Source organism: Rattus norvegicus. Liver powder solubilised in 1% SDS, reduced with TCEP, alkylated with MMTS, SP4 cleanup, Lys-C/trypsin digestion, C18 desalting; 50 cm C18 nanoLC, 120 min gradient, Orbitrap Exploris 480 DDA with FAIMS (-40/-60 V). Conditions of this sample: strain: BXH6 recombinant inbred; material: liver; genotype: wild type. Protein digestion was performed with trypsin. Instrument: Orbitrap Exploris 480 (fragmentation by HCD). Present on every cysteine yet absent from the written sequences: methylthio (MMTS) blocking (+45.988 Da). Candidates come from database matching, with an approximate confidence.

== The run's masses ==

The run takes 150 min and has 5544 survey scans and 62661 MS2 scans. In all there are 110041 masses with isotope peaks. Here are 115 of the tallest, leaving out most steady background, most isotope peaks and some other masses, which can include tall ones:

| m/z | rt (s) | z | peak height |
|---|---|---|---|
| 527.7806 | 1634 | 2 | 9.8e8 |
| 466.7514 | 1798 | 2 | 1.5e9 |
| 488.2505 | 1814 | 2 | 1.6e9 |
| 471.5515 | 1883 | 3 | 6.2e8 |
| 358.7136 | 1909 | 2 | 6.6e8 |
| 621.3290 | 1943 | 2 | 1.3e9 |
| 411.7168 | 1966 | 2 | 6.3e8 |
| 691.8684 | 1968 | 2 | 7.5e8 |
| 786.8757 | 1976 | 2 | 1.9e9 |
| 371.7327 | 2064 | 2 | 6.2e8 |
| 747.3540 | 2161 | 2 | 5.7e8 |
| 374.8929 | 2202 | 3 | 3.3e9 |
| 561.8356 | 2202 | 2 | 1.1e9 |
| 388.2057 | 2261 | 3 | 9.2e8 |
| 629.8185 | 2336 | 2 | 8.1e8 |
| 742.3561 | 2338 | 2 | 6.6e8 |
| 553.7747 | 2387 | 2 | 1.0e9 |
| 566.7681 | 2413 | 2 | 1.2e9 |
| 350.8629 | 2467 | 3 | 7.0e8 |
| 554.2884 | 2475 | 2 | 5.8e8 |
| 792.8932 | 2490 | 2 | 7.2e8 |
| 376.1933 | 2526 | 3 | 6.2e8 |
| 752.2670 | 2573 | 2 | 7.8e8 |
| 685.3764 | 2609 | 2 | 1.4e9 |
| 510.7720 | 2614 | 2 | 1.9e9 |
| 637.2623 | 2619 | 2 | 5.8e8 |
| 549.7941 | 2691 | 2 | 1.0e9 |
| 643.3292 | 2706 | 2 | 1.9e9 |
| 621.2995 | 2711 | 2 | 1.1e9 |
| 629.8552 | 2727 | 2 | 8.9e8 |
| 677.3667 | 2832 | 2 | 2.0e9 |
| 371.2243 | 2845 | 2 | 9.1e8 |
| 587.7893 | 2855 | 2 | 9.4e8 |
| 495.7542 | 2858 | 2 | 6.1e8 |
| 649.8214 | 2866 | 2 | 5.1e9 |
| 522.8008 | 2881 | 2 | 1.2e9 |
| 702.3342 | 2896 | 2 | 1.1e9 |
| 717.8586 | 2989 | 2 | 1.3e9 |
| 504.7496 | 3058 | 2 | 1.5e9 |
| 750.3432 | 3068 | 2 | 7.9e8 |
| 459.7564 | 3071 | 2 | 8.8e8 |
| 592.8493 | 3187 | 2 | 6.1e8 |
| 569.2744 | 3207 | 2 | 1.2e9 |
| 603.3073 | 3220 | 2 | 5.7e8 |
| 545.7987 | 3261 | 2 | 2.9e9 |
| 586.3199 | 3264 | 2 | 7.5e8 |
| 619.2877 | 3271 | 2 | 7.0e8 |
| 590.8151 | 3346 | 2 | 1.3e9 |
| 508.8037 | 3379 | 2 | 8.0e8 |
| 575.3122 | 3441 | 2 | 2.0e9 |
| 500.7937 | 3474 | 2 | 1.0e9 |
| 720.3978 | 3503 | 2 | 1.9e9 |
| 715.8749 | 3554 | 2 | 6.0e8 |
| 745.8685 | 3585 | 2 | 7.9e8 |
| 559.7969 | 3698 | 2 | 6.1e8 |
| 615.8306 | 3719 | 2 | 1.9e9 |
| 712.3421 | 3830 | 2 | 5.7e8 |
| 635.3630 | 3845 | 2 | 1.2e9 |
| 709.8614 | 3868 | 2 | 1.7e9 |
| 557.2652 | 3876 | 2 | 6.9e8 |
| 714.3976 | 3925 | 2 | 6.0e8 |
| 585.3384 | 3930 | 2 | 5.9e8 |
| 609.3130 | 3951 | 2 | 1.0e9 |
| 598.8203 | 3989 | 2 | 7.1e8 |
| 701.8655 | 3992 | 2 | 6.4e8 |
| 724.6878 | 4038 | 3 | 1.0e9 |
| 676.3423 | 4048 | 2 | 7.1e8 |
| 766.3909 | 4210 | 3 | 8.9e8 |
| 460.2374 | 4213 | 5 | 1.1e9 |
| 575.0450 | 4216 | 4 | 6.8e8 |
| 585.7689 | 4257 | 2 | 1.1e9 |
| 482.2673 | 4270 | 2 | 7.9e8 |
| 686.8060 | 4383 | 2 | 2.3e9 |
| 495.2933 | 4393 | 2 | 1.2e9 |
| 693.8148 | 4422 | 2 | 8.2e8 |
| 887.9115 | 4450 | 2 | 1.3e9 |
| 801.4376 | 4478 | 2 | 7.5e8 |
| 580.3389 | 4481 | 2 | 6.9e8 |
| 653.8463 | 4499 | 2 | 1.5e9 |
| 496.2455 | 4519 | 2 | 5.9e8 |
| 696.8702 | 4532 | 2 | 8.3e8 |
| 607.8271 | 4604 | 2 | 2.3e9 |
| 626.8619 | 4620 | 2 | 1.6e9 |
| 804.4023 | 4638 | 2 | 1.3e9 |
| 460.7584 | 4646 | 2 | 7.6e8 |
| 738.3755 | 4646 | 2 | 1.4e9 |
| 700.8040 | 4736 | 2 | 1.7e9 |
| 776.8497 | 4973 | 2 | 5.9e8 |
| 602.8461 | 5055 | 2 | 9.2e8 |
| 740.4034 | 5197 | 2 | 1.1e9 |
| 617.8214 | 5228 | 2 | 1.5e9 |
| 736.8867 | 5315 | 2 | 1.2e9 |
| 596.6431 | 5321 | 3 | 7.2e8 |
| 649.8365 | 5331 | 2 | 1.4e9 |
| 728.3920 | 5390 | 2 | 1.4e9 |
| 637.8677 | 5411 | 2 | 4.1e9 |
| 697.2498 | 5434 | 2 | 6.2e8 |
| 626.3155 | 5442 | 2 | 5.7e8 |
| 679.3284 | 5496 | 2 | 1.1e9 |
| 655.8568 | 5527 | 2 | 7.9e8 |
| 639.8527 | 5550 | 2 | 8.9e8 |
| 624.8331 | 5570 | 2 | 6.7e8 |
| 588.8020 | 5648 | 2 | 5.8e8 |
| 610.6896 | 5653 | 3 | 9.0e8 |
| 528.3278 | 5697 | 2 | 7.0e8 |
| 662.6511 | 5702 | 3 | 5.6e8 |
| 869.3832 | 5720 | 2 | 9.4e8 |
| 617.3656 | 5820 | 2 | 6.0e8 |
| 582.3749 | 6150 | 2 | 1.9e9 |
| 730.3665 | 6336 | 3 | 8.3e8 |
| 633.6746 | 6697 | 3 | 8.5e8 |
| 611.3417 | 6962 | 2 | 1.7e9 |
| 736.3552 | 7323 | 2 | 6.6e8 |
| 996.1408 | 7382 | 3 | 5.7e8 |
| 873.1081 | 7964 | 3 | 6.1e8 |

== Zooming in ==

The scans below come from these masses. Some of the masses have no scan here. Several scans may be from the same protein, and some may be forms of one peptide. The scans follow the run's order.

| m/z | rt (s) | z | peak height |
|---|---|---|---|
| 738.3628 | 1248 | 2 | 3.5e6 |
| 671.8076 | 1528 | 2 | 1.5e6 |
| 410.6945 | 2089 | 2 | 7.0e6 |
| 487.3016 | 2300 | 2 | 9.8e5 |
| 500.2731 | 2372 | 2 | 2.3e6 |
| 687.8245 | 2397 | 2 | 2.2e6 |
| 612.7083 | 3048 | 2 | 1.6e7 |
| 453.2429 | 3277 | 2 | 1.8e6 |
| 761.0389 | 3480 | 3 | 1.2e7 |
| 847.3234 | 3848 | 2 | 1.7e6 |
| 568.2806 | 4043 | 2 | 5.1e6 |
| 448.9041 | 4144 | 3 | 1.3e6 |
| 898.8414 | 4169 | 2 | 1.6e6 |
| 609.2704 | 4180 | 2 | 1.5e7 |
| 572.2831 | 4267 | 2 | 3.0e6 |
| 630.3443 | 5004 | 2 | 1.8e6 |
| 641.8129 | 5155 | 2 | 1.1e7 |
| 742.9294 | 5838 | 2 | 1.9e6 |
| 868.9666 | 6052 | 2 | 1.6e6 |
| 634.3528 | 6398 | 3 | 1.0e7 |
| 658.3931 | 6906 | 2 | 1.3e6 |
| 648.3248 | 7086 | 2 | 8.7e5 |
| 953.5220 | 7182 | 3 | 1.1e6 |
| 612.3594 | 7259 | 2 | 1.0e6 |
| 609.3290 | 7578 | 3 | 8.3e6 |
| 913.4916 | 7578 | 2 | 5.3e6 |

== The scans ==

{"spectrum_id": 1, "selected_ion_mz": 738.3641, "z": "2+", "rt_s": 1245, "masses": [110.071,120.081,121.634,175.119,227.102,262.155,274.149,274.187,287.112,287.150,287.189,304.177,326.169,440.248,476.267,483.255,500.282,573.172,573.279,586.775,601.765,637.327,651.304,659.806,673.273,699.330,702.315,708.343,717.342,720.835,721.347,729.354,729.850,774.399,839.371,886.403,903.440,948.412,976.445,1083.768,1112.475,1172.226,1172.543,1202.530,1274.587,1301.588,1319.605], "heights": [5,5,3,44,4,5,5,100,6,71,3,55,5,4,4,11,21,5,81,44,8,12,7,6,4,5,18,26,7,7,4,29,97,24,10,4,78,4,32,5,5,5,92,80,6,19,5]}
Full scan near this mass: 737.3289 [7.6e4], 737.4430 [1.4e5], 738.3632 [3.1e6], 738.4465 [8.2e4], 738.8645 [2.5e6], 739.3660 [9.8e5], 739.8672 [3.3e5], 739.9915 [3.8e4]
Fragment matches: y2 = 274.187 | p-NH3^2 = 729.850 | y10 = 1172.543 | b5 = 573.279 | b10 = 1202.530 | y7 = 903.440 | b2-NH3 = 287.150 | b2 = 304.177 | y1 = 175.119 | y10^2 = 586.775 | b8 = 976.445 | p-H2O^2 = 729.354 | y6 = 774.399 | y4 = 500.282 | b11 = 1301.588 | b6 = 702.315 | y4-NH3 = 483.255 | b7 = 839.371 | b10^2 = 601.765 | b11^2 = 651.304 | imm. F = 120.081 | internal-PEV = 326.169 | imm. H = 110.071 | internal-PGDEHH = 673.273 | internal-PE = 227.102 | y7-NH3 = 886.403
Interpretation: FRPGDEHHPEVR - confident, 99%
Protein: Phospholysine phosphohistidine inorganic pyrophosphate phosphatase (Lhpp, Q5I0D5)

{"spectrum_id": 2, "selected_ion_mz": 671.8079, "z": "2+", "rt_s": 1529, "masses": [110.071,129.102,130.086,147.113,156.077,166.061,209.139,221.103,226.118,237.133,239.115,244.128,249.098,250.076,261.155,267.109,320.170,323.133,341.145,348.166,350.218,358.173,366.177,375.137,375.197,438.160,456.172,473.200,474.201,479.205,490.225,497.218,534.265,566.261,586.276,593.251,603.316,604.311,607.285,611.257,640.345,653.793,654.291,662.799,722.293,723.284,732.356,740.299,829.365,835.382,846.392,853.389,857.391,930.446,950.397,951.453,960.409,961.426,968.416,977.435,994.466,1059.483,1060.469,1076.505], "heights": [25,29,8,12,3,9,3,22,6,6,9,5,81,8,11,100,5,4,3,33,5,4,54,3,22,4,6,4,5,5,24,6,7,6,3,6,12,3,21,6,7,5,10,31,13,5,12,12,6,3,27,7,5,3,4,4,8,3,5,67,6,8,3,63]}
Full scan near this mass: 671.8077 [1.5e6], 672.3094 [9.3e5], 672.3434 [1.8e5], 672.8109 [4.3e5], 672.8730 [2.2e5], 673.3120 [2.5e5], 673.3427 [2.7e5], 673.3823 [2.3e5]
Fragment matches: b2 = 267.109 | b2-H2O = 249.098 | y8 = 977.435 | y9 = 1076.505 | b3 = 366.177 | b3-H2O = 348.166 | p-H2O^2 = 662.799 | y1-H2O = 129.102 | y7 = 846.392 | imm. H = 110.071 | y4 = 490.225 | y3 = 375.197 | y10^2 = 607.285 | b6-H2O = 722.293 | b6 = 740.299 | y5 = 603.316 | y6 = 732.356 | y1 = 147.113 | y2 = 261.155 | a2 = 239.115 | y9-NH3 = 1059.483 | y8-NH3 = 960.409 | y1-NH3 = 130.086 | b7 = 853.389 | b5-H2O = 593.251 | b5 = 611.257 | internal-HV = 237.133 | y7-NH3 = 829.365 | b4 = 497.218 | b8 = 968.416 | b4-H2O = 479.205 | b6-NH3 = 723.284 | y2-NH3 = 244.128 | internal-VMNE = 474.201 | y4-NH3 = 473.200 | y3-NH3 = 358.173 | b8-H2O = 950.397 | y5-NH3 = 586.276 | internal-HV-CO = 209.139 | b7-H2O = 835.382
Interpretation: EHVMNEIDNNK - confident, 99%
Protein: Nucleobindin-2 (Nucb2, Q9JI85)

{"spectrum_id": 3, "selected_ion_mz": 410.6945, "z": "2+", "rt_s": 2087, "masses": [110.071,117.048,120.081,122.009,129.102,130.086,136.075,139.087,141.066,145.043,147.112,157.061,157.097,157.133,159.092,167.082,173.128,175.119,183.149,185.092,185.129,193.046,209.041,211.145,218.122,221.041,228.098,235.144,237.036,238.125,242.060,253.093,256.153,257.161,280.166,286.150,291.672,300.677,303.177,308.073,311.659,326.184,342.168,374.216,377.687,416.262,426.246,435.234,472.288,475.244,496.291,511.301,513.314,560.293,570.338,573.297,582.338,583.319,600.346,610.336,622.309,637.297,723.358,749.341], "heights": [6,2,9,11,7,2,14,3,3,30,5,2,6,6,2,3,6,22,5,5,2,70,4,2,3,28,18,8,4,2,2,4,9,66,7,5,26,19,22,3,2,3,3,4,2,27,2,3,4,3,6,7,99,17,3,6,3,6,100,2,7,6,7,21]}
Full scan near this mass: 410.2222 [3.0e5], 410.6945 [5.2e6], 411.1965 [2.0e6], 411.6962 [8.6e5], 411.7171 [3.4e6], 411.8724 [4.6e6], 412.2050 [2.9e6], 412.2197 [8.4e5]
Fragment matches: y5 = 600.346 | y4 = 513.314 | a2 = 193.046 | y4^2 = 257.161 | b2 = 221.041 | y3 = 416.262 | y5-H2O^2 = 291.672 | y2 = 303.177 | y1 = 175.119 | y6 = 749.341 | y5^2 = 300.677 | internal-SP-CO = 157.097 | y5-NH3 = 583.319 | y4-NH3 = 496.291 | internal-SP = 185.092 | internal-PL-CO = 183.149 | y2-NH3 = 286.150 | internal-CS = 237.036 | internal-CS-CO = 209.041 | internal-SP-H2O = 167.082 | y5-H2O = 582.338 | b3 = 308.073 | internal-PL = 211.145
Interpretation: ACSPLQR - confident, 99%
Protein: Dihydropyrimidine dehydrogenase [NADP(+)] (Dpyd, O89000)

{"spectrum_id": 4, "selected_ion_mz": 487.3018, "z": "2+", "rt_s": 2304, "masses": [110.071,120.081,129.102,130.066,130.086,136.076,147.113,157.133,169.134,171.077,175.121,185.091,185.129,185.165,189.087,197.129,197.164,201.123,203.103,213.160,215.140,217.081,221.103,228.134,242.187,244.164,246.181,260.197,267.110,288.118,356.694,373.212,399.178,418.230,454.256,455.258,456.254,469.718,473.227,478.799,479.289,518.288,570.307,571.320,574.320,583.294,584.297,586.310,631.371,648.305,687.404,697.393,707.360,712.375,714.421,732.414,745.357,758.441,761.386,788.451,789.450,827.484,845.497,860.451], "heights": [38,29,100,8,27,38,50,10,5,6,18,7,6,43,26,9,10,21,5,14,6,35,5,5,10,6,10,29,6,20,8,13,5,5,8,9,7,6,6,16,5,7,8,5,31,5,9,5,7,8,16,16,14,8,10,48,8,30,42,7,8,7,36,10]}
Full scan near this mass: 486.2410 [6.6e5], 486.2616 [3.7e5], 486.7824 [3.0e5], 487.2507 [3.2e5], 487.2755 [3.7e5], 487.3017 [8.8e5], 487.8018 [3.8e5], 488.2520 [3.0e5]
Fragment matches: y1-H2O = 129.102 | y1 = 147.113 | y6 = 732.414 | y7 = 845.497 | y2 = 260.197 | y1-NH3 = 130.086 | b2 = 242.187 | y5 = 631.371 | y4 = 518.288 | b7 = 827.484 | internal-TIEE = 473.227
Interpretation: KLTIEELK - confident, 99%
Protein: Organic anion transporter 3 (Slc22a8, Q9R1U7)

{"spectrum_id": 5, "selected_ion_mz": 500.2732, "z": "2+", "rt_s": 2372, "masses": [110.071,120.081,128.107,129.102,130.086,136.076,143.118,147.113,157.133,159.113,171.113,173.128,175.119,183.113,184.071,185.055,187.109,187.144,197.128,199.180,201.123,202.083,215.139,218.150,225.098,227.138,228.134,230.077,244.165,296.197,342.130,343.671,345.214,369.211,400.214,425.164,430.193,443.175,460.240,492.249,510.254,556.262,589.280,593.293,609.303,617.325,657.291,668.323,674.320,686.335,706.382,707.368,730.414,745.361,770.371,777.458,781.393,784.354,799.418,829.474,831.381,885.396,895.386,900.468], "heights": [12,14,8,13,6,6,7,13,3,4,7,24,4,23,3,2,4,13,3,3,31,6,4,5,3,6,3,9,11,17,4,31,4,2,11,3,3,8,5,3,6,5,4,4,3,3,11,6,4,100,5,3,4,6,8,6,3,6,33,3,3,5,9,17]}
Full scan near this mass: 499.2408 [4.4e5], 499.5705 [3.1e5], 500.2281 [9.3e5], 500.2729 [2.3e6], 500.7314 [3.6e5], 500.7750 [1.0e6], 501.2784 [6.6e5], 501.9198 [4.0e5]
Fragment matches: y6 = 686.335 | y7 = 799.418 | y6^2 = 343.671 | b2 = 201.123 | a2 = 173.128 | b2-H2O = 183.113 | y8 = 900.468 | b3-H2O = 296.197 | internal-TL-CO = 187.144 | y1 = 147.113 | y1-H2O = 129.102 | y2 = 244.165 | y7^2 = 400.214 | internal-PEDT = 443.175 | y6-H2O = 668.323 | y1-NH3 = 130.086 | y2-NH3 = 227.138 | y4 = 460.240 | y5 = 589.280 | internal-TL = 215.139 | y3 = 345.214 | internal-PED = 342.130 | internal-TL-H2O = 197.128
Interpretation: VTLPEDTPK - confident, 99%
Protein: Bombesin receptor-activated protein C6orf89 homolog (Q6P6G2)

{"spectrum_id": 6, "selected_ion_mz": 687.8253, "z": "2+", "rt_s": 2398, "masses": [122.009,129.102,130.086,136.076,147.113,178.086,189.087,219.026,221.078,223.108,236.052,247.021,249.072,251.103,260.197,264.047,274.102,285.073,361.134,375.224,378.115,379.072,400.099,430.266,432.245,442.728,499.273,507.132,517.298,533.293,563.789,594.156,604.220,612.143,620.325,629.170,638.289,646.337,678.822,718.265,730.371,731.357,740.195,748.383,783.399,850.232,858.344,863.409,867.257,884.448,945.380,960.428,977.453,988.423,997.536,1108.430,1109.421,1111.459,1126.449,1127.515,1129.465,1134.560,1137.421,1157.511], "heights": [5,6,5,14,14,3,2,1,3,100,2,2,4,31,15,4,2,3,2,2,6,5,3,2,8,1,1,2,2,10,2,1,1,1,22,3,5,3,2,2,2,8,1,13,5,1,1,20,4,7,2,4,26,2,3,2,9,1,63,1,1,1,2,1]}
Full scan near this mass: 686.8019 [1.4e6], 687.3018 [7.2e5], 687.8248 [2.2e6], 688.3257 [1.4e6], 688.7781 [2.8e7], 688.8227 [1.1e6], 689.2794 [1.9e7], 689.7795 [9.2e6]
Fragment matches: y1 = 147.113 | y8 = 884.448 | y1-H2O = 129.102 | b3 = 378.115 | y1-NH3 = 130.086 | y11^2 = 638.289 | y7 = 783.399 | b2 = 249.072 | a2 = 221.078 | y6 = 646.337 | y9 = 997.536 | y4 = 430.266 | y5 = 517.298 | b8 = 945.380 | p-H2O^2 = 678.822 | y10^2 = 563.789 | b7 = 858.344 | b10 = 1129.465 | b10-H2O = 1111.459 | y8^2 = 442.728 | y9^2 = 499.273
Interpretation: VCEITHESPSVK - probable, 90%
Protein: Oxidoreductase NAD-binding domain-containing protein 1 (Oxnad1, A6KFX2)
Apparently also in the isolation window: SYCNDQSTGDIK [z=2] - b2 = 251.103 | y2 = 260.197 | y3 = 375.224 | b3 = 400.099 | y4 = 432.245 | y5 = 533.293 | y6 = 620.325 | b5 = 629.170 | y7 = 748.383 | y8 = 863.409 | y9 = 977.453 | y10 = 1126.449

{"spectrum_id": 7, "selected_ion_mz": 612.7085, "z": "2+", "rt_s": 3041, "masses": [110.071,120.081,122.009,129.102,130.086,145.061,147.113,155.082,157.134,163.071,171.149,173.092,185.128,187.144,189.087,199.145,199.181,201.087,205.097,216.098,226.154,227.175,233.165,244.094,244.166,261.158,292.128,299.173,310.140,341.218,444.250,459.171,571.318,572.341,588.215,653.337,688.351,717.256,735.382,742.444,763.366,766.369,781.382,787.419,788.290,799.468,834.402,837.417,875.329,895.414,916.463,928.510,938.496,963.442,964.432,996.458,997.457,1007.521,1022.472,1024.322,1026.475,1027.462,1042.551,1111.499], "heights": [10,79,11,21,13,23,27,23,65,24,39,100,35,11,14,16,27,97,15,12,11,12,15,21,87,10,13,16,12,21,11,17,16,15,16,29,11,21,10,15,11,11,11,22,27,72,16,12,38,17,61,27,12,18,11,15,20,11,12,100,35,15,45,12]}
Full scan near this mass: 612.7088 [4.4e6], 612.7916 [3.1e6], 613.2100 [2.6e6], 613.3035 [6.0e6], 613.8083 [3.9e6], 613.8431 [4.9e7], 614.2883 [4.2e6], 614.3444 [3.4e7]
Fragment matches: a2 = 173.092 | y8 = 1024.322 | b2 = 201.087 | y7 = 875.329 | y1 = 147.113 | y6 = 788.290 | y1-H2O = 129.102 | y5 = 717.256 | y3 = 459.171 | y4 = 588.215 | y1-NH3 = 130.086
Interpretation: AECSAEECYK - confident, 99%
Protein: NADP-dependent malic enzyme (Me1, P13697)

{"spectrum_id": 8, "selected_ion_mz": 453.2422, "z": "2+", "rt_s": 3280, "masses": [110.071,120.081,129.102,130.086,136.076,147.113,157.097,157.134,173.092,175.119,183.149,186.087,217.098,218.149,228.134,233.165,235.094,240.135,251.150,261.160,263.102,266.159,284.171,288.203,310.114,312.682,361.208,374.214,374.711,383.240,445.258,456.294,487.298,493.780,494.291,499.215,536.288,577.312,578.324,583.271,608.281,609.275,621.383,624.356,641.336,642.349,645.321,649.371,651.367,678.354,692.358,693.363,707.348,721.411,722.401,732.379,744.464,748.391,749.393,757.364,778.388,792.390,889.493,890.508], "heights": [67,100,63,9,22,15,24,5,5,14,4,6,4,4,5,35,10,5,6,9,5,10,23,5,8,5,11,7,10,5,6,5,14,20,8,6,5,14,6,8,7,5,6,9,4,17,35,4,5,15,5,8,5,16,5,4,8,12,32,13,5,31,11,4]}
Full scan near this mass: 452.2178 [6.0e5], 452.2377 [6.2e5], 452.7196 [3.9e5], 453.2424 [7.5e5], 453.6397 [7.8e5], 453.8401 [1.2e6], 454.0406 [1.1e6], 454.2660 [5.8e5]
Fragment matches: imm. F = 120.081 | imm. H = 110.071 | y1-H2O = 129.102 | y5 = 645.321 | a2 = 233.165 | y6 = 792.390 | y2 = 284.171 | y1 = 147.113 | y2-H2O = 266.159 | b2 = 261.160 | y1-NH3 = 130.086 | internal-CLVH = 499.215 | y3 = 383.240
Interpretation: IFCLVHK - confident, 98%
Protein: Ras-related GTP-binding protein A (Rraga, Q63486) (or a close relative)

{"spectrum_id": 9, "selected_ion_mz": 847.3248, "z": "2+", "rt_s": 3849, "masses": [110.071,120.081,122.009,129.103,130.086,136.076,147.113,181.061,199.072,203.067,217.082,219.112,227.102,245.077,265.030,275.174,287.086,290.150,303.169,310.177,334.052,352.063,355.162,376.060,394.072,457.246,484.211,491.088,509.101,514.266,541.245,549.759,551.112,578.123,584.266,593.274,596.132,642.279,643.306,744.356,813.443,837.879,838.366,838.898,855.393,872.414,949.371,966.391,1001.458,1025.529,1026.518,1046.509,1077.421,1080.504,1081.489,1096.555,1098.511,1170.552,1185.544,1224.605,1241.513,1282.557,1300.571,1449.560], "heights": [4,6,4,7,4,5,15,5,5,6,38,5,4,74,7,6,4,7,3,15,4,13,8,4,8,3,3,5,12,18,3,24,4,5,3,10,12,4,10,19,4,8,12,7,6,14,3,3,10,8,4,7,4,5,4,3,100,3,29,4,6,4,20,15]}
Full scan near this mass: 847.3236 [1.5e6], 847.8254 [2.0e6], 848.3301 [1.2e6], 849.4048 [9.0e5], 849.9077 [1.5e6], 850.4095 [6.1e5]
Fragment matches: y9 = 1098.511 | b2 = 245.077 | a2 = 217.082 | y10 = 1185.544 | y9^2 = 549.759 | y11 = 1300.571 | y6 = 744.356 | y4 = 514.266 | y12 = 1449.560 | y2 = 310.177 | y1 = 147.113 | y7 = 872.414 | internal-CDS = 352.063 | b5 = 596.132 | b4 = 509.101 | y5 = 643.306 | y10^2 = 593.274 | y8 = 1001.458 | b3 = 394.072 | internal-PEQ = 355.162 | y1-H2O = 129.103 | internal-CD = 265.030 | imm. F = 120.081 | internal-DS = 203.067 | y7-NH3 = 855.393 | imm. Y = 136.076 | b4-H2O = 491.088 | y9-H2O = 1080.504 | b5-H2O = 578.123 | y11-NH3^2 = 642.279 | y1-NH3 = 130.086 | y9-NH3 = 1081.489 | internal-PE = 227.102 | b3-H2O = 376.060 | y11-H2O = 1282.557 | internal-CDS-H2O = 334.052 | y10-H2O^2 = 584.266 | y9-NH3^2 = 541.245 | y3 = 457.246
Interpretation: DECDSPEQTEGFYK - confident, 99%
Protein: Ribosomal L1 domain-containing protein 1 (Rsl1d1, Q7TQ86)

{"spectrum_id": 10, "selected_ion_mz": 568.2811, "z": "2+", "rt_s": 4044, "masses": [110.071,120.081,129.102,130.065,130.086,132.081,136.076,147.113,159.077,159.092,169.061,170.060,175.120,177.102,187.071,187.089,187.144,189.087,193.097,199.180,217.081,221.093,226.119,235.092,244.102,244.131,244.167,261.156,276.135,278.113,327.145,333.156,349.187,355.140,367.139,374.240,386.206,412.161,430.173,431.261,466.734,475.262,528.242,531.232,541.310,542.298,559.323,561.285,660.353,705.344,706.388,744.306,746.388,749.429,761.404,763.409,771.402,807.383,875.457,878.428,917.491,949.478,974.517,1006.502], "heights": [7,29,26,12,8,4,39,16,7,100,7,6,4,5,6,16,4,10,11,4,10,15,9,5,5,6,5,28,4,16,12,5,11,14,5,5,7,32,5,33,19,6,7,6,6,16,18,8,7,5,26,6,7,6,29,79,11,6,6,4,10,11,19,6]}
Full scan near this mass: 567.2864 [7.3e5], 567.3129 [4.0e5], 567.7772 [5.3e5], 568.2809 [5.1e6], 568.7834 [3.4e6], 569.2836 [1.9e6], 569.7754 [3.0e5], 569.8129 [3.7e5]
Fragment matches: imm. W = 159.092 | y7 = 763.409 | y4 = 431.261 | b4-H2O = 412.161 | imm. F = 120.081 | y2 = 261.156 | y6 = 706.388 | y1-H2O = 129.102 | y8-NH3^2 = 466.734 | y5 = 559.323 | y5-NH3 = 542.298 | y1 = 147.113 | b3-H2O = 355.140 | y8 = 949.478 | y1-NH3 = 130.086 | a2 = 159.077 | b2-H2O = 169.061 | y7-NH3 = 746.388 | b7-H2O = 744.306 | b2 = 187.071 | y2-NH3 = 244.131 | y9 = 1006.502 | y3 = 374.240 | b4 = 430.173 | internal-GFQ = 333.156 | internal-FQ = 276.135
Interpretation: EGWGFQGLNK - confident, 99%
Protein: Mitochondrial 2-oxodicarboxylate carrier (Slc25a21, Q99JD3)

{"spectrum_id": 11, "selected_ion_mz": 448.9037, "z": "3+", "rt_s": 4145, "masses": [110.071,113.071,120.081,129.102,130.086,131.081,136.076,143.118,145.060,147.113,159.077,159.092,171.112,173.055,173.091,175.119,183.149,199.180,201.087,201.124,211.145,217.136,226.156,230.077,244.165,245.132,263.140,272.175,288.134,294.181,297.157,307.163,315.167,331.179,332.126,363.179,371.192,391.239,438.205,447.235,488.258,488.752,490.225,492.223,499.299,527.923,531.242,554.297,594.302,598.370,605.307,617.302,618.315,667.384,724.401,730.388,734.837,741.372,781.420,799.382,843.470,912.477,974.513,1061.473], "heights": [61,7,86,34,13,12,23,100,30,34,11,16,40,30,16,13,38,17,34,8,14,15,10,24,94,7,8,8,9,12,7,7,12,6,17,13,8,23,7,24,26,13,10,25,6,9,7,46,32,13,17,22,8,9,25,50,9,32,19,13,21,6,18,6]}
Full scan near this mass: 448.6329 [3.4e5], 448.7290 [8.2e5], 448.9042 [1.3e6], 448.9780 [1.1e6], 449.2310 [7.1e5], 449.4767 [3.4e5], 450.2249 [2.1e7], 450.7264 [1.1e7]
Fragment matches: a2 = 143.118 | imm. F = 120.081 | imm. H = 110.071 | y6 = 730.388 | b2 = 171.112 | y1-H2O = 129.102 | y1 = 147.113 | y4 = 488.258 | y5 = 617.302 | y7 = 843.470 | y8 = 974.513 | internal-AEM = 332.126 | y1-NH3 = 130.086 | y2 = 294.181 | b4 = 371.192
Interpretation: AVAEMILEGHFK - confident, 99%
Protein: FAD-dependent oxidoreductase domain-containing protein 1 (Foxred1, A6JYJ8)

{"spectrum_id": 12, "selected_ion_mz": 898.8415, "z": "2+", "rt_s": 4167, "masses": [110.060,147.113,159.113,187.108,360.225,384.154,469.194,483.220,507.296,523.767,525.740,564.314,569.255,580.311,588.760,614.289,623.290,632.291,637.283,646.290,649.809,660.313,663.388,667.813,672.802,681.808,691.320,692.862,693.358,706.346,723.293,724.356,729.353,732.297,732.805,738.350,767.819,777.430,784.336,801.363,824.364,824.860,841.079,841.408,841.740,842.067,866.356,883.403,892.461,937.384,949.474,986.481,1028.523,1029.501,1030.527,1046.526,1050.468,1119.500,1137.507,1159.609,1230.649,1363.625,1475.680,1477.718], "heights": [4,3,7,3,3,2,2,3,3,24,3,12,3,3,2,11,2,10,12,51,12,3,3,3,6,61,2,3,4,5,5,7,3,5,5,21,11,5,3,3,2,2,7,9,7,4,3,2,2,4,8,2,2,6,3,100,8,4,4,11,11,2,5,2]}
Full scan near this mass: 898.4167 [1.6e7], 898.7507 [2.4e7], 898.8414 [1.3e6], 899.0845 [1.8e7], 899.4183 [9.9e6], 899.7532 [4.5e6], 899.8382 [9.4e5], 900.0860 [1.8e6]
Fragment matches: y13^2 = 723.293 | y1 = 147.113
Interpretation: TTCSSSEEDDCISLSK - possible, 60%; alternatively something unlisted - possible, 40%
Protein: Mitochondrial fission regulator 1-like (Mtfr1l, Q5XII9), if the peptide is right

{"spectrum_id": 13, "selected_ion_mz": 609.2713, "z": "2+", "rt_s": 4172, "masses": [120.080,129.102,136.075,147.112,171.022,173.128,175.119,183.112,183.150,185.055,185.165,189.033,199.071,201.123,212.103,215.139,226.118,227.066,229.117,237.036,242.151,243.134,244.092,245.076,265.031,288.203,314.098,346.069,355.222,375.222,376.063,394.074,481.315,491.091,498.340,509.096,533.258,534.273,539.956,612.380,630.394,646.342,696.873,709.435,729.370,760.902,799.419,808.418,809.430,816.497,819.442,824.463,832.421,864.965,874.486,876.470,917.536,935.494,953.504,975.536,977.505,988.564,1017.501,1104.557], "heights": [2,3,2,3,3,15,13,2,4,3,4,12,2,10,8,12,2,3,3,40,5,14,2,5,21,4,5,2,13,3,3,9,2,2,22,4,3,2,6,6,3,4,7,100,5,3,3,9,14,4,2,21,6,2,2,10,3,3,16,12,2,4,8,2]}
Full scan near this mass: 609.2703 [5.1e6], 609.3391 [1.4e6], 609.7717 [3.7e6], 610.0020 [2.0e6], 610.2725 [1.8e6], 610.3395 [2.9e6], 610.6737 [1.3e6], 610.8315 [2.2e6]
Fragment matches: y6 = 709.435 | a2 = 237.036 | y4 = 498.340 | b2 = 265.031 | y7 = 824.463 | y8 = 953.504 | y1 = 175.119 | y6^2 = 355.222 | b3 = 394.074 | internal-PN = 212.103 | y5 = 612.380 | internal-ED = 245.076 | b4 = 509.096 | y2 = 288.203 | y8-H2O = 935.494 | b3-H2O = 376.063 | internal-ED-H2O = 227.066 | y4-NH3 = 481.315 | b4-H2O = 491.091
Interpretation: DCEDPNPLIR - confident, 99%
Protein: AP-2 complex subunit beta (Ap2b1, P62944) (or a close relative)

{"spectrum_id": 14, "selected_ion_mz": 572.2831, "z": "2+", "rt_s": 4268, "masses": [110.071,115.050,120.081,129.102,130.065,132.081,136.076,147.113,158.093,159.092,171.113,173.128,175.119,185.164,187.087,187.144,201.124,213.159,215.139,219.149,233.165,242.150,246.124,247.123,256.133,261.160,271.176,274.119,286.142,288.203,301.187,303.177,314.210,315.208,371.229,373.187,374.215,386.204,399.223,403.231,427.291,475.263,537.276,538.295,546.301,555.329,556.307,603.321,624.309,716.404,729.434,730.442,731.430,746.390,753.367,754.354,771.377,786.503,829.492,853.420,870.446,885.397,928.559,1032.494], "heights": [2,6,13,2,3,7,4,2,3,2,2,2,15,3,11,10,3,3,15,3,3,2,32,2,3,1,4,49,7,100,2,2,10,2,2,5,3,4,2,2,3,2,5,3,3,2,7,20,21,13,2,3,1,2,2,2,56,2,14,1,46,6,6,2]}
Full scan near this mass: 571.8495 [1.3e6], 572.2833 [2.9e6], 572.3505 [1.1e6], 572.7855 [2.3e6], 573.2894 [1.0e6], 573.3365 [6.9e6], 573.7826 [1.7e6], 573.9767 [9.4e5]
Fragment matches: y6 = 771.377 | b2 = 274.119 | y7 = 870.446 | a2 = 246.124 | y5 = 624.309 | y1 = 175.119 | imm. F = 120.081 | b3 = 373.187 | y4 = 537.276 | imm. Y = 136.076 | y3 = 374.215 | y1-NH3 = 158.093 | imm. W = 159.092 | y6-NH3 = 754.354 | y6-H2O = 753.367 | y2 = 303.177 | y7-NH3 = 853.420
Interpretation: SWVFSYAQR - confident, 99%
Protein: SPRY domain-containing protein 4 (Spryd4, Q4FZT8)
Apparently also in the isolation window: TLVLIGASGVGR [z=2] - b2 = 215.139 | b3 = 314.210 | b4 = 427.291 | y5 = 475.263 | y6 = 546.301 | y7 = 603.321 | y8 = 716.404 | y9 = 829.492 | y10 = 928.559

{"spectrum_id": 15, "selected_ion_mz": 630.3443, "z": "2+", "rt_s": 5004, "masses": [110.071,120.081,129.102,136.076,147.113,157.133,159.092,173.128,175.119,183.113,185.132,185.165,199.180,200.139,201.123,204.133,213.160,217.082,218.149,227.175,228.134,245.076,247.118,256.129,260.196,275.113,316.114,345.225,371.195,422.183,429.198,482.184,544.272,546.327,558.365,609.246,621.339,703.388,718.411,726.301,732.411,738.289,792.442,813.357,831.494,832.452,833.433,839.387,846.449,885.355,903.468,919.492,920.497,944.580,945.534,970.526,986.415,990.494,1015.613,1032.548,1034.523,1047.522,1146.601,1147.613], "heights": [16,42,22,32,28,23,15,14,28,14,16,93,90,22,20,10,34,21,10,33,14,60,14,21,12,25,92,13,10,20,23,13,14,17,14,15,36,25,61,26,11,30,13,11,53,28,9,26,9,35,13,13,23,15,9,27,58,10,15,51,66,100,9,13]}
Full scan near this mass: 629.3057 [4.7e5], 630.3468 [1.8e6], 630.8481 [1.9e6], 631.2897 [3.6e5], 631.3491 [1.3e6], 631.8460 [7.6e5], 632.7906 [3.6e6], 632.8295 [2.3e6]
Fragment matches: b3 = 316.114 | y7 = 718.411 | b2 = 245.076 | y8 = 831.494 | p-H2O^2 = 621.339 | y1 = 147.113 | b4 = 429.198 | y1-H2O = 129.102 | a2 = 217.082 | y9 = 944.580 | y10 = 1015.613 | y2 = 204.133
Interpretation: DEALISINSLGK - confident, 99%
Protein: Glucosidase, alpha; neutral C (Ganc, D4A7G5)

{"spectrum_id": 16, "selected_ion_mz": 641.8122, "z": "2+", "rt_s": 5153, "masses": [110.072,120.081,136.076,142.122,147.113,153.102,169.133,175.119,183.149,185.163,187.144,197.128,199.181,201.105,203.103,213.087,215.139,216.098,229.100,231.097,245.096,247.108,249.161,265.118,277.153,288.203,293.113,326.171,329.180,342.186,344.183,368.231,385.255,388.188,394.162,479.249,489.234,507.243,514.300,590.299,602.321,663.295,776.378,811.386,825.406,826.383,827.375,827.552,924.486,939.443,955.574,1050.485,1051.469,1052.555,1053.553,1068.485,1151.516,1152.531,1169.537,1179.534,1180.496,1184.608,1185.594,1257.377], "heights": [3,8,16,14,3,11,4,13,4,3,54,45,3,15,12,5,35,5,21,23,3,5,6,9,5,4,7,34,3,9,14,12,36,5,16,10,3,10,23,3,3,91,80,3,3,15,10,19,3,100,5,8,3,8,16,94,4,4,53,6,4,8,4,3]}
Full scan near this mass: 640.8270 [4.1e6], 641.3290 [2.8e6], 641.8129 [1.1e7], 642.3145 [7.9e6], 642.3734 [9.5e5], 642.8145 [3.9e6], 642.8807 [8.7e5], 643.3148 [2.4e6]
Fragment matches: y7 = 939.443 | y8 = 1068.485 | y5 = 663.295 | y6 = 776.378 | a2 = 187.144 | y9 = 1169.537 | b2-H2O = 197.128 | y3 = 385.255 | b2 = 215.139 | b3-H2O = 326.171 | internal-TE = 231.097 | y4 = 514.300 | internal-TEY = 394.162 | imm. Y = 136.076 | b3 = 344.183 | y1 = 175.119 | internal-TE-CO = 203.103 | y3-NH3 = 368.231 | a4 = 479.249 | b4 = 507.243 | internal-EY-CO = 265.118 | internal-EY = 293.113 | internal-YL-CO = 249.161 | internal-YL = 277.153 | internal-TE-H2O = 213.087 | y2 = 288.203 | y9-H2O = 1151.516 | b5-H2O = 602.321 | b4-H2O = 489.234
Interpretation: ITEYLCEPLR - confident, 99%
Protein: AP-2 complex subunit beta (Ap2b1, P62944) (or a close relative)

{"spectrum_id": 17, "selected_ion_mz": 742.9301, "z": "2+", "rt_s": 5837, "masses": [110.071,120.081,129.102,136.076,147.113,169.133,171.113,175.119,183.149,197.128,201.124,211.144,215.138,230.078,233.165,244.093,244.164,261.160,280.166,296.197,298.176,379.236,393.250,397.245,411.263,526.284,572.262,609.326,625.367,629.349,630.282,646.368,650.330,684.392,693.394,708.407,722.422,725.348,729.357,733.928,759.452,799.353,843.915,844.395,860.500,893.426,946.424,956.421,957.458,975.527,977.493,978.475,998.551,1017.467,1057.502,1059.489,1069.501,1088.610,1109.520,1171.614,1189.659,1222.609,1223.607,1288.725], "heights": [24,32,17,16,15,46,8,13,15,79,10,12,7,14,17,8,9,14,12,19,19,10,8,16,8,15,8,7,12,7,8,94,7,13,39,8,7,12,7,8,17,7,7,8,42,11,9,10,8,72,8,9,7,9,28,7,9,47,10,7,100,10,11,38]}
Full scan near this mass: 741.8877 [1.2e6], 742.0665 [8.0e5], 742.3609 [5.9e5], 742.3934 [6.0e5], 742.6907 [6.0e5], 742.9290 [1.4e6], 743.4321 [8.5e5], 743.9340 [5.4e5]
Fragment matches: y10 = 1189.659 | y5 = 646.368 | b2 = 197.128 | y8 = 975.527 | y9 = 1088.610 | a2 = 169.133 | y7 = 860.500 | y12^2 = 693.394 | y11 = 1288.725 | imm. F = 120.081 | internal-PVT = 298.176 | b3 = 296.197 | y6 = 759.452 | b4 = 397.245 | internal-PVTLD = 526.284 | internal-IP-CO = 183.149 | y12-H2O^2 = 684.392 | y1 = 175.119 | internal-IP = 211.144 | internal-PVT-H2O = 280.166 | b4-H2O = 379.236 | internal-VT = 201.124 | internal-PVTL = 411.263 | p-H2O^2 = 733.928 | internal-TL = 215.138
Interpretation: VPVTLDTIPVFQR - confident, 99%
Protein: Glucosidase, alpha; neutral C (Ganc, D4A7G5)

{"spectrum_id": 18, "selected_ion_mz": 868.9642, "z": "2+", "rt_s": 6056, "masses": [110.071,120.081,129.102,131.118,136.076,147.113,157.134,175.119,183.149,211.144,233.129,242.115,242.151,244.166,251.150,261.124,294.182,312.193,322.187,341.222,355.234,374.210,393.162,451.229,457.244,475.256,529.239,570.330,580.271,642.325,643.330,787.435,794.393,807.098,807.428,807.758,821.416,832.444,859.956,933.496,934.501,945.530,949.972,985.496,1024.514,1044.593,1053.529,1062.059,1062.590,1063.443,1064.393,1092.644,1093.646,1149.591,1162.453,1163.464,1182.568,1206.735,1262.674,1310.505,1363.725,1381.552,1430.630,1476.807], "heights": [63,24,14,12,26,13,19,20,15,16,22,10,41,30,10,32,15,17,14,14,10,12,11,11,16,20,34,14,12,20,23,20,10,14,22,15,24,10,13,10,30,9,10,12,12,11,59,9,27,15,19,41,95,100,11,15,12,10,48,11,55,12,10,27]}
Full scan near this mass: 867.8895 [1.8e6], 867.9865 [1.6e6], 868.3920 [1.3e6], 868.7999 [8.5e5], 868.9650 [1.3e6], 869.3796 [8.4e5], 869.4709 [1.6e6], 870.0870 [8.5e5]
Fragment matches: y9 = 1149.591 | y11 = 1363.725 | y10 = 1262.674 | b2 = 261.124 | y7 = 934.501 | y12 = 1476.807 | imm. Y = 136.076 | y6 = 821.416 | imm. F = 120.081 | a2 = 233.129 | y1 = 175.119 | y13^2 = 787.435 | b4 = 475.256 | internal-PLT = 312.193 | b4-H2O = 457.244 | internal-PLT-H2O = 294.182 | y2 = 322.187 | b5-H2O = 570.330 | p-H2O^2 = 859.956 | y4 = 580.271 | b3 = 374.210 | y3 = 451.229 | internal-LQI = 355.234
Interpretation: YPLTISQLQIEEFR - confident, 99%
Protein: Carbonic anhydrase-related protein (Ca8, Q5PPN4)

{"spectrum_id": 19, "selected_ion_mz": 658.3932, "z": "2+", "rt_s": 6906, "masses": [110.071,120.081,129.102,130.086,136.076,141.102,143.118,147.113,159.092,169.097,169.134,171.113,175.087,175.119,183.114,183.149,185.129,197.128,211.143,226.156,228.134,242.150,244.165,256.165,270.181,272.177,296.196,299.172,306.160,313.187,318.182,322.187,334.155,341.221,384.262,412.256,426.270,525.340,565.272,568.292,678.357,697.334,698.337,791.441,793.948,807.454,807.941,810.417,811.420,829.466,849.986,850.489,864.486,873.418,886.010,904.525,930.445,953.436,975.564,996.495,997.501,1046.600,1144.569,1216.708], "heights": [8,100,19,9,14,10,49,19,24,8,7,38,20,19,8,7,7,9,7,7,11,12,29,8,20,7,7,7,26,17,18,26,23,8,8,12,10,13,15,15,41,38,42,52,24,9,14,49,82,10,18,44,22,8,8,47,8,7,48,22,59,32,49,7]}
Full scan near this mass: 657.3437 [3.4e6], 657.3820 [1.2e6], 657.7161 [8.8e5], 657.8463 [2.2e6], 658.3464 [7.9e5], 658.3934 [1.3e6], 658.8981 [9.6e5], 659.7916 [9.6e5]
Fragment matches: imm. F = 120.081 | y6 = 791.441 | y8 = 975.564 | y7 = 904.525 | y5 = 678.357 | y9 = 1046.600 | y2 = 322.187 | b3 = 270.181 | a2 = 129.102 | y1 = 175.119 | internal-GLAA = 313.187 | y4 = 565.272 | b6 = 525.340 | b5 = 412.256 | internal-GLA = 242.150 | b4 = 341.221 | internal-LAA = 256.165 | a5 = 384.262 | y11 = 1216.708
Interpretation: VGLAALIIQDFR - confident, 99%
Protein: Probable arginine--tRNA ligase, mitochondrial (Rars2, B0BNA3)

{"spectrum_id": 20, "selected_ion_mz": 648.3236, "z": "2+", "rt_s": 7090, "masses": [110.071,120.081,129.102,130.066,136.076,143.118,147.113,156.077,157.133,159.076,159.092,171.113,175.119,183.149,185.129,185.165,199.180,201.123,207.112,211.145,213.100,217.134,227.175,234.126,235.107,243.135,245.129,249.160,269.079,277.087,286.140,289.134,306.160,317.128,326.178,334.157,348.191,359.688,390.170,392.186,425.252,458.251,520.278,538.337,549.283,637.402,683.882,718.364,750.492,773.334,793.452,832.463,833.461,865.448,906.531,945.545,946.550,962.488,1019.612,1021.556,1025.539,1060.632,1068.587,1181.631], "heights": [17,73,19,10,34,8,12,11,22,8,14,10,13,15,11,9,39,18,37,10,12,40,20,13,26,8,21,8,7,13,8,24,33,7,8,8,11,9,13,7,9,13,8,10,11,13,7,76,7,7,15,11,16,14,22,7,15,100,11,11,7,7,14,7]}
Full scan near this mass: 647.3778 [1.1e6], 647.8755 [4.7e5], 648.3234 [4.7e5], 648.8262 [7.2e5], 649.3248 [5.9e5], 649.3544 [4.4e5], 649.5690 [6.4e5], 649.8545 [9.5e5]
Fragment matches: y7 = 962.488 | y5 = 718.364 | imm. F = 120.081 | imm. Y = 136.076 | a2 = 306.160 | imm. W = 159.092 | y6 = 865.448 | y3 = 458.251 | y1 = 175.119 | y5^2 = 359.688 | b2 = 334.157
Interpretation: WFPFPYPWR - confident, 98%
Protein: Bombesin receptor-activated protein C6orf89 homolog (Q6P6G2)

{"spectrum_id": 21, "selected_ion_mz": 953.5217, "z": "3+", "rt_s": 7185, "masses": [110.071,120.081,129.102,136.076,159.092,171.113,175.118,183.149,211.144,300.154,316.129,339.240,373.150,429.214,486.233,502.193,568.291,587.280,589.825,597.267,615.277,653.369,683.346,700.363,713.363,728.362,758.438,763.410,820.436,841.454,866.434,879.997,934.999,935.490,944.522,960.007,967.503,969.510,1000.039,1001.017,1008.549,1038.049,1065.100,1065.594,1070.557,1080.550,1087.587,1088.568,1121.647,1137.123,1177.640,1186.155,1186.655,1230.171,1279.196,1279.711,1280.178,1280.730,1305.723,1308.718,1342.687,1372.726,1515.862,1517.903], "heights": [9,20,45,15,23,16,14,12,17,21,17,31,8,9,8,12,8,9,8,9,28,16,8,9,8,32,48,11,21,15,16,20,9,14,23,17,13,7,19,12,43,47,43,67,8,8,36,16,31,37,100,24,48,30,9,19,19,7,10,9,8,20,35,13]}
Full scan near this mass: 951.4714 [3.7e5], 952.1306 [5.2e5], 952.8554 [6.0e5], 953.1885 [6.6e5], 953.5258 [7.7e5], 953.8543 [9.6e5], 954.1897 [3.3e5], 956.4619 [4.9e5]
Fragment matches: y23-H2O^2 = 1177.640 | y23^2 = 1186.655 | y20^2 = 1038.049 | y22^2 = 1137.123 | y21^2 = 1087.587 | y24^2 = 1230.171 | imm. W = 159.092 | imm. F = 120.081 | y25^2 = 1279.711 | y18^2 = 960.007 | b9 = 841.454 | y1 = 175.118 | y19-NH3^2 = 1001.017 | b6-H2O = 568.291
Interpretation: GWGVSVVVGVAASGEEISTRPFQLVTGR - probable, 90%
Protein: Alcohol dehydrogenase class-3 (Adh4, Q7TQ90)

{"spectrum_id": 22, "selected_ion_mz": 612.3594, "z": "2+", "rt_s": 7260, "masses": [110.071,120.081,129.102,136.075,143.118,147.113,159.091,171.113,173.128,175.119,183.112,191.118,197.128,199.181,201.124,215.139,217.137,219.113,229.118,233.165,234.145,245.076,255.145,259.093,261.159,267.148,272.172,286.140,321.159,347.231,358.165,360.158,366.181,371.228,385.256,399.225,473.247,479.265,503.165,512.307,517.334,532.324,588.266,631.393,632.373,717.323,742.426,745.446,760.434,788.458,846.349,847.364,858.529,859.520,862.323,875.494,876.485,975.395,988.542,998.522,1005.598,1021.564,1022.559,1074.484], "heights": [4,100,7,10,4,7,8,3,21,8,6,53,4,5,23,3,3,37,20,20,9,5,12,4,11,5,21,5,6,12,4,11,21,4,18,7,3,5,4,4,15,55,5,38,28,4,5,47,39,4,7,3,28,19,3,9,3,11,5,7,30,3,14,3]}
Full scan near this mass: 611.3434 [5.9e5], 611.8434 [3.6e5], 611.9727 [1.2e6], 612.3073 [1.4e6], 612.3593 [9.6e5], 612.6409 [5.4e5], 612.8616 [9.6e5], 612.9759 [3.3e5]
Fragment matches: imm. F = 120.081 | a2 = 191.118 | y7 = 745.446 | b2 = 219.113 | y9 = 1005.598 | y8 = 858.529 | internal-LS = 201.124 | internal-LS-CO = 173.128 | b3 = 366.181 | internal-FL-CO = 233.165 | internal-LD = 229.118 | y5 = 517.334 | y3 = 347.231 | internal-FL = 261.159 | y2 = 234.145 | y1 = 147.113 | internal-LLDG = 399.225 | y1-H2O = 129.102 | internal-LS-H2O = 183.112 | internal-LDG = 286.140 | b4 = 479.265 | internal-GILS = 371.228 | internal-GI-CO = 143.118 | internal-GI = 171.113
Interpretation: AFFLLDGILSK - confident, 99%
Protein: Hepatocyte growth factor receptor (Met, P97523)

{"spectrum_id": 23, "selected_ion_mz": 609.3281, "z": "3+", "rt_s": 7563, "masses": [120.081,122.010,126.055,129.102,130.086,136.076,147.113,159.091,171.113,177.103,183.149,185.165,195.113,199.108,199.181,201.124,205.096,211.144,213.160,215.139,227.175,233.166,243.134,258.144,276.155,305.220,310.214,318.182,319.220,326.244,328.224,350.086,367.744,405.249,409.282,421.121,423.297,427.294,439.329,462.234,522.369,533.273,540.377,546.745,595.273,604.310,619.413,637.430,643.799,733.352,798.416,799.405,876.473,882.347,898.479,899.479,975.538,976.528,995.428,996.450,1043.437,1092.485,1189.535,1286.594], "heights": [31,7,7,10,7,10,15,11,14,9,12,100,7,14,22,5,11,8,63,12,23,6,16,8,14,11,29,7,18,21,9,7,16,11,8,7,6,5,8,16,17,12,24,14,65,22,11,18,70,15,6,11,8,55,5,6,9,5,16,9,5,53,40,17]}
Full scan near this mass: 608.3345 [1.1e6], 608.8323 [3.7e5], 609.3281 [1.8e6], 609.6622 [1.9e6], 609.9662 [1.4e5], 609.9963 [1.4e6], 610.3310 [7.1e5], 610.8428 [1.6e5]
Fragment matches: a2 = 185.165 | y11^2 = 643.799 | y10^2 = 595.273 | b2 = 213.160 | y7 = 882.347 | y9 = 1092.485 | y10 = 1189.535 | internal-LIT-H2O = 310.214 | b5 = 540.377 | internal-IL = 227.175 | internal-IL-CO = 199.181 | y5 = 604.310 | b3 = 326.244 | b6 = 637.430 | b5-H2O = 522.369 | y11 = 1286.594 | y3 = 462.234 | y8 = 995.428 | y1 = 147.113 | y6 = 733.352 | y2 = 276.155 | y9^2 = 546.745 | internal-TP-CO = 171.113 | internal-TP = 199.108 | y4 = 533.273 | internal-IT = 215.139 | internal-PL-CO = 183.149 | imm. W = 159.091 | internal-PPPL = 405.249 | b6-H2O = 619.413 | y1-H2O = 129.102 | internal-LIT = 328.224 | b4 = 439.329 | internal-PL = 211.144 | y2-H2O = 258.144 | internal-CEA = 350.086 | internal-PP = 195.113 | y1-NH3 = 130.086 | internal-CEAA = 421.121
Interpretation: VILITPPPLCEAAWEK - confident, 99%
Protein: Isoamyl acetate-hydrolyzing esterase 1 homolog (Iah1, Q711G3)

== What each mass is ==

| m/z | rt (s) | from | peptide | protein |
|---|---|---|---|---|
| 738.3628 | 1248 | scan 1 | FRPGDEHHPEVR | Lhpp |
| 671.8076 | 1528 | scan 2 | EHVMNEIDNNK | Nucb2 |
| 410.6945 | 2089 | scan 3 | ACSPLQR | Dpyd |
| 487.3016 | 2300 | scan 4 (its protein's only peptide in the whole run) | KLTIEELK | Slc22a8 (rests on one peptide) |
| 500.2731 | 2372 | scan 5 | VTLPEDTPK | Bombesin receptor-activated protein C6orf89 homolog (Q6P6G2) |
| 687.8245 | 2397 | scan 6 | VCEITHESPSVK | Oxnad1 |
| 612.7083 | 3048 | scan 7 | AECSAEECYK | Me1 |
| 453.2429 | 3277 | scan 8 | IFCLVHK | Rraga (or a close relative) |
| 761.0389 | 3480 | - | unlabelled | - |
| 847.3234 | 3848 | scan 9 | DECDSPEQTEGFYK | Rsl1d1 |
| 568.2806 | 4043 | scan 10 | EGWGFQGLNK | Slc25a21 |
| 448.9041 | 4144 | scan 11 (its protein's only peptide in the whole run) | AVAEMILEGHFK | Foxred1 (rests on one peptide) |
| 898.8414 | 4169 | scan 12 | TTCSSSEEDDCISLSK (uncertain) | Mtfr1l, if the peptide is right |
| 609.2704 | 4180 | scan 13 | DCEDPNPLIR | Ap2b1 (or a close relative) |
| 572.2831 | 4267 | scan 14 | SWVFSYAQR | Spryd4 |
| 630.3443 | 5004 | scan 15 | DEALISINSLGK | Ganc |
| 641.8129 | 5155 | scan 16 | ITEYLCEPLR | Ap2b1 (or a close relative) |
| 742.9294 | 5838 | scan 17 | VPVTLDTIPVFQR | Ganc |
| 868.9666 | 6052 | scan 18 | YPLTISQLQIEEFR | Ca8 |
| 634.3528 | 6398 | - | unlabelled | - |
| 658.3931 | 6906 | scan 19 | VGLAALIIQDFR | Rars2 |
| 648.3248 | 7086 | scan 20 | WFPFPYPWR | Bombesin receptor-activated protein C6orf89 homolog (Q6P6G2) |
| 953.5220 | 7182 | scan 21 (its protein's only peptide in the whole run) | GWGVSVVVGVAASGEEISTRPFQLVTGR | Adh4 (rests on one peptide) |
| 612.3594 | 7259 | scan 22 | AFFLLDGILSK | Met |
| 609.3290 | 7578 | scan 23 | VILITPPPLCEAAWEK | Iah1 |
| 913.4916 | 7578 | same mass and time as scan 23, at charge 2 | VILITPPPLCEAAWEK | Iah1 |

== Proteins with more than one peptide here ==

- Scans 5 and 20: 2 peptides of Bombesin receptor-activated protein C6orf89 homolog (Q6P6G2). These scans cover residues 167-175 and 226-234 of its 348 residues.
- Scans 13 and 16: 2 peptides of AP-2 complex subunit beta (Ap2b1, P62944). These scans cover residues 94-103 and 118-127 of its 937 residues. Each could also come from a close relative.
- Scans 15 and 17: 2 peptides of Glucosidase, alpha; neutral C (Ganc, D4A7G5). These scans cover residues 146-157 and 761-773 of its 913 residues.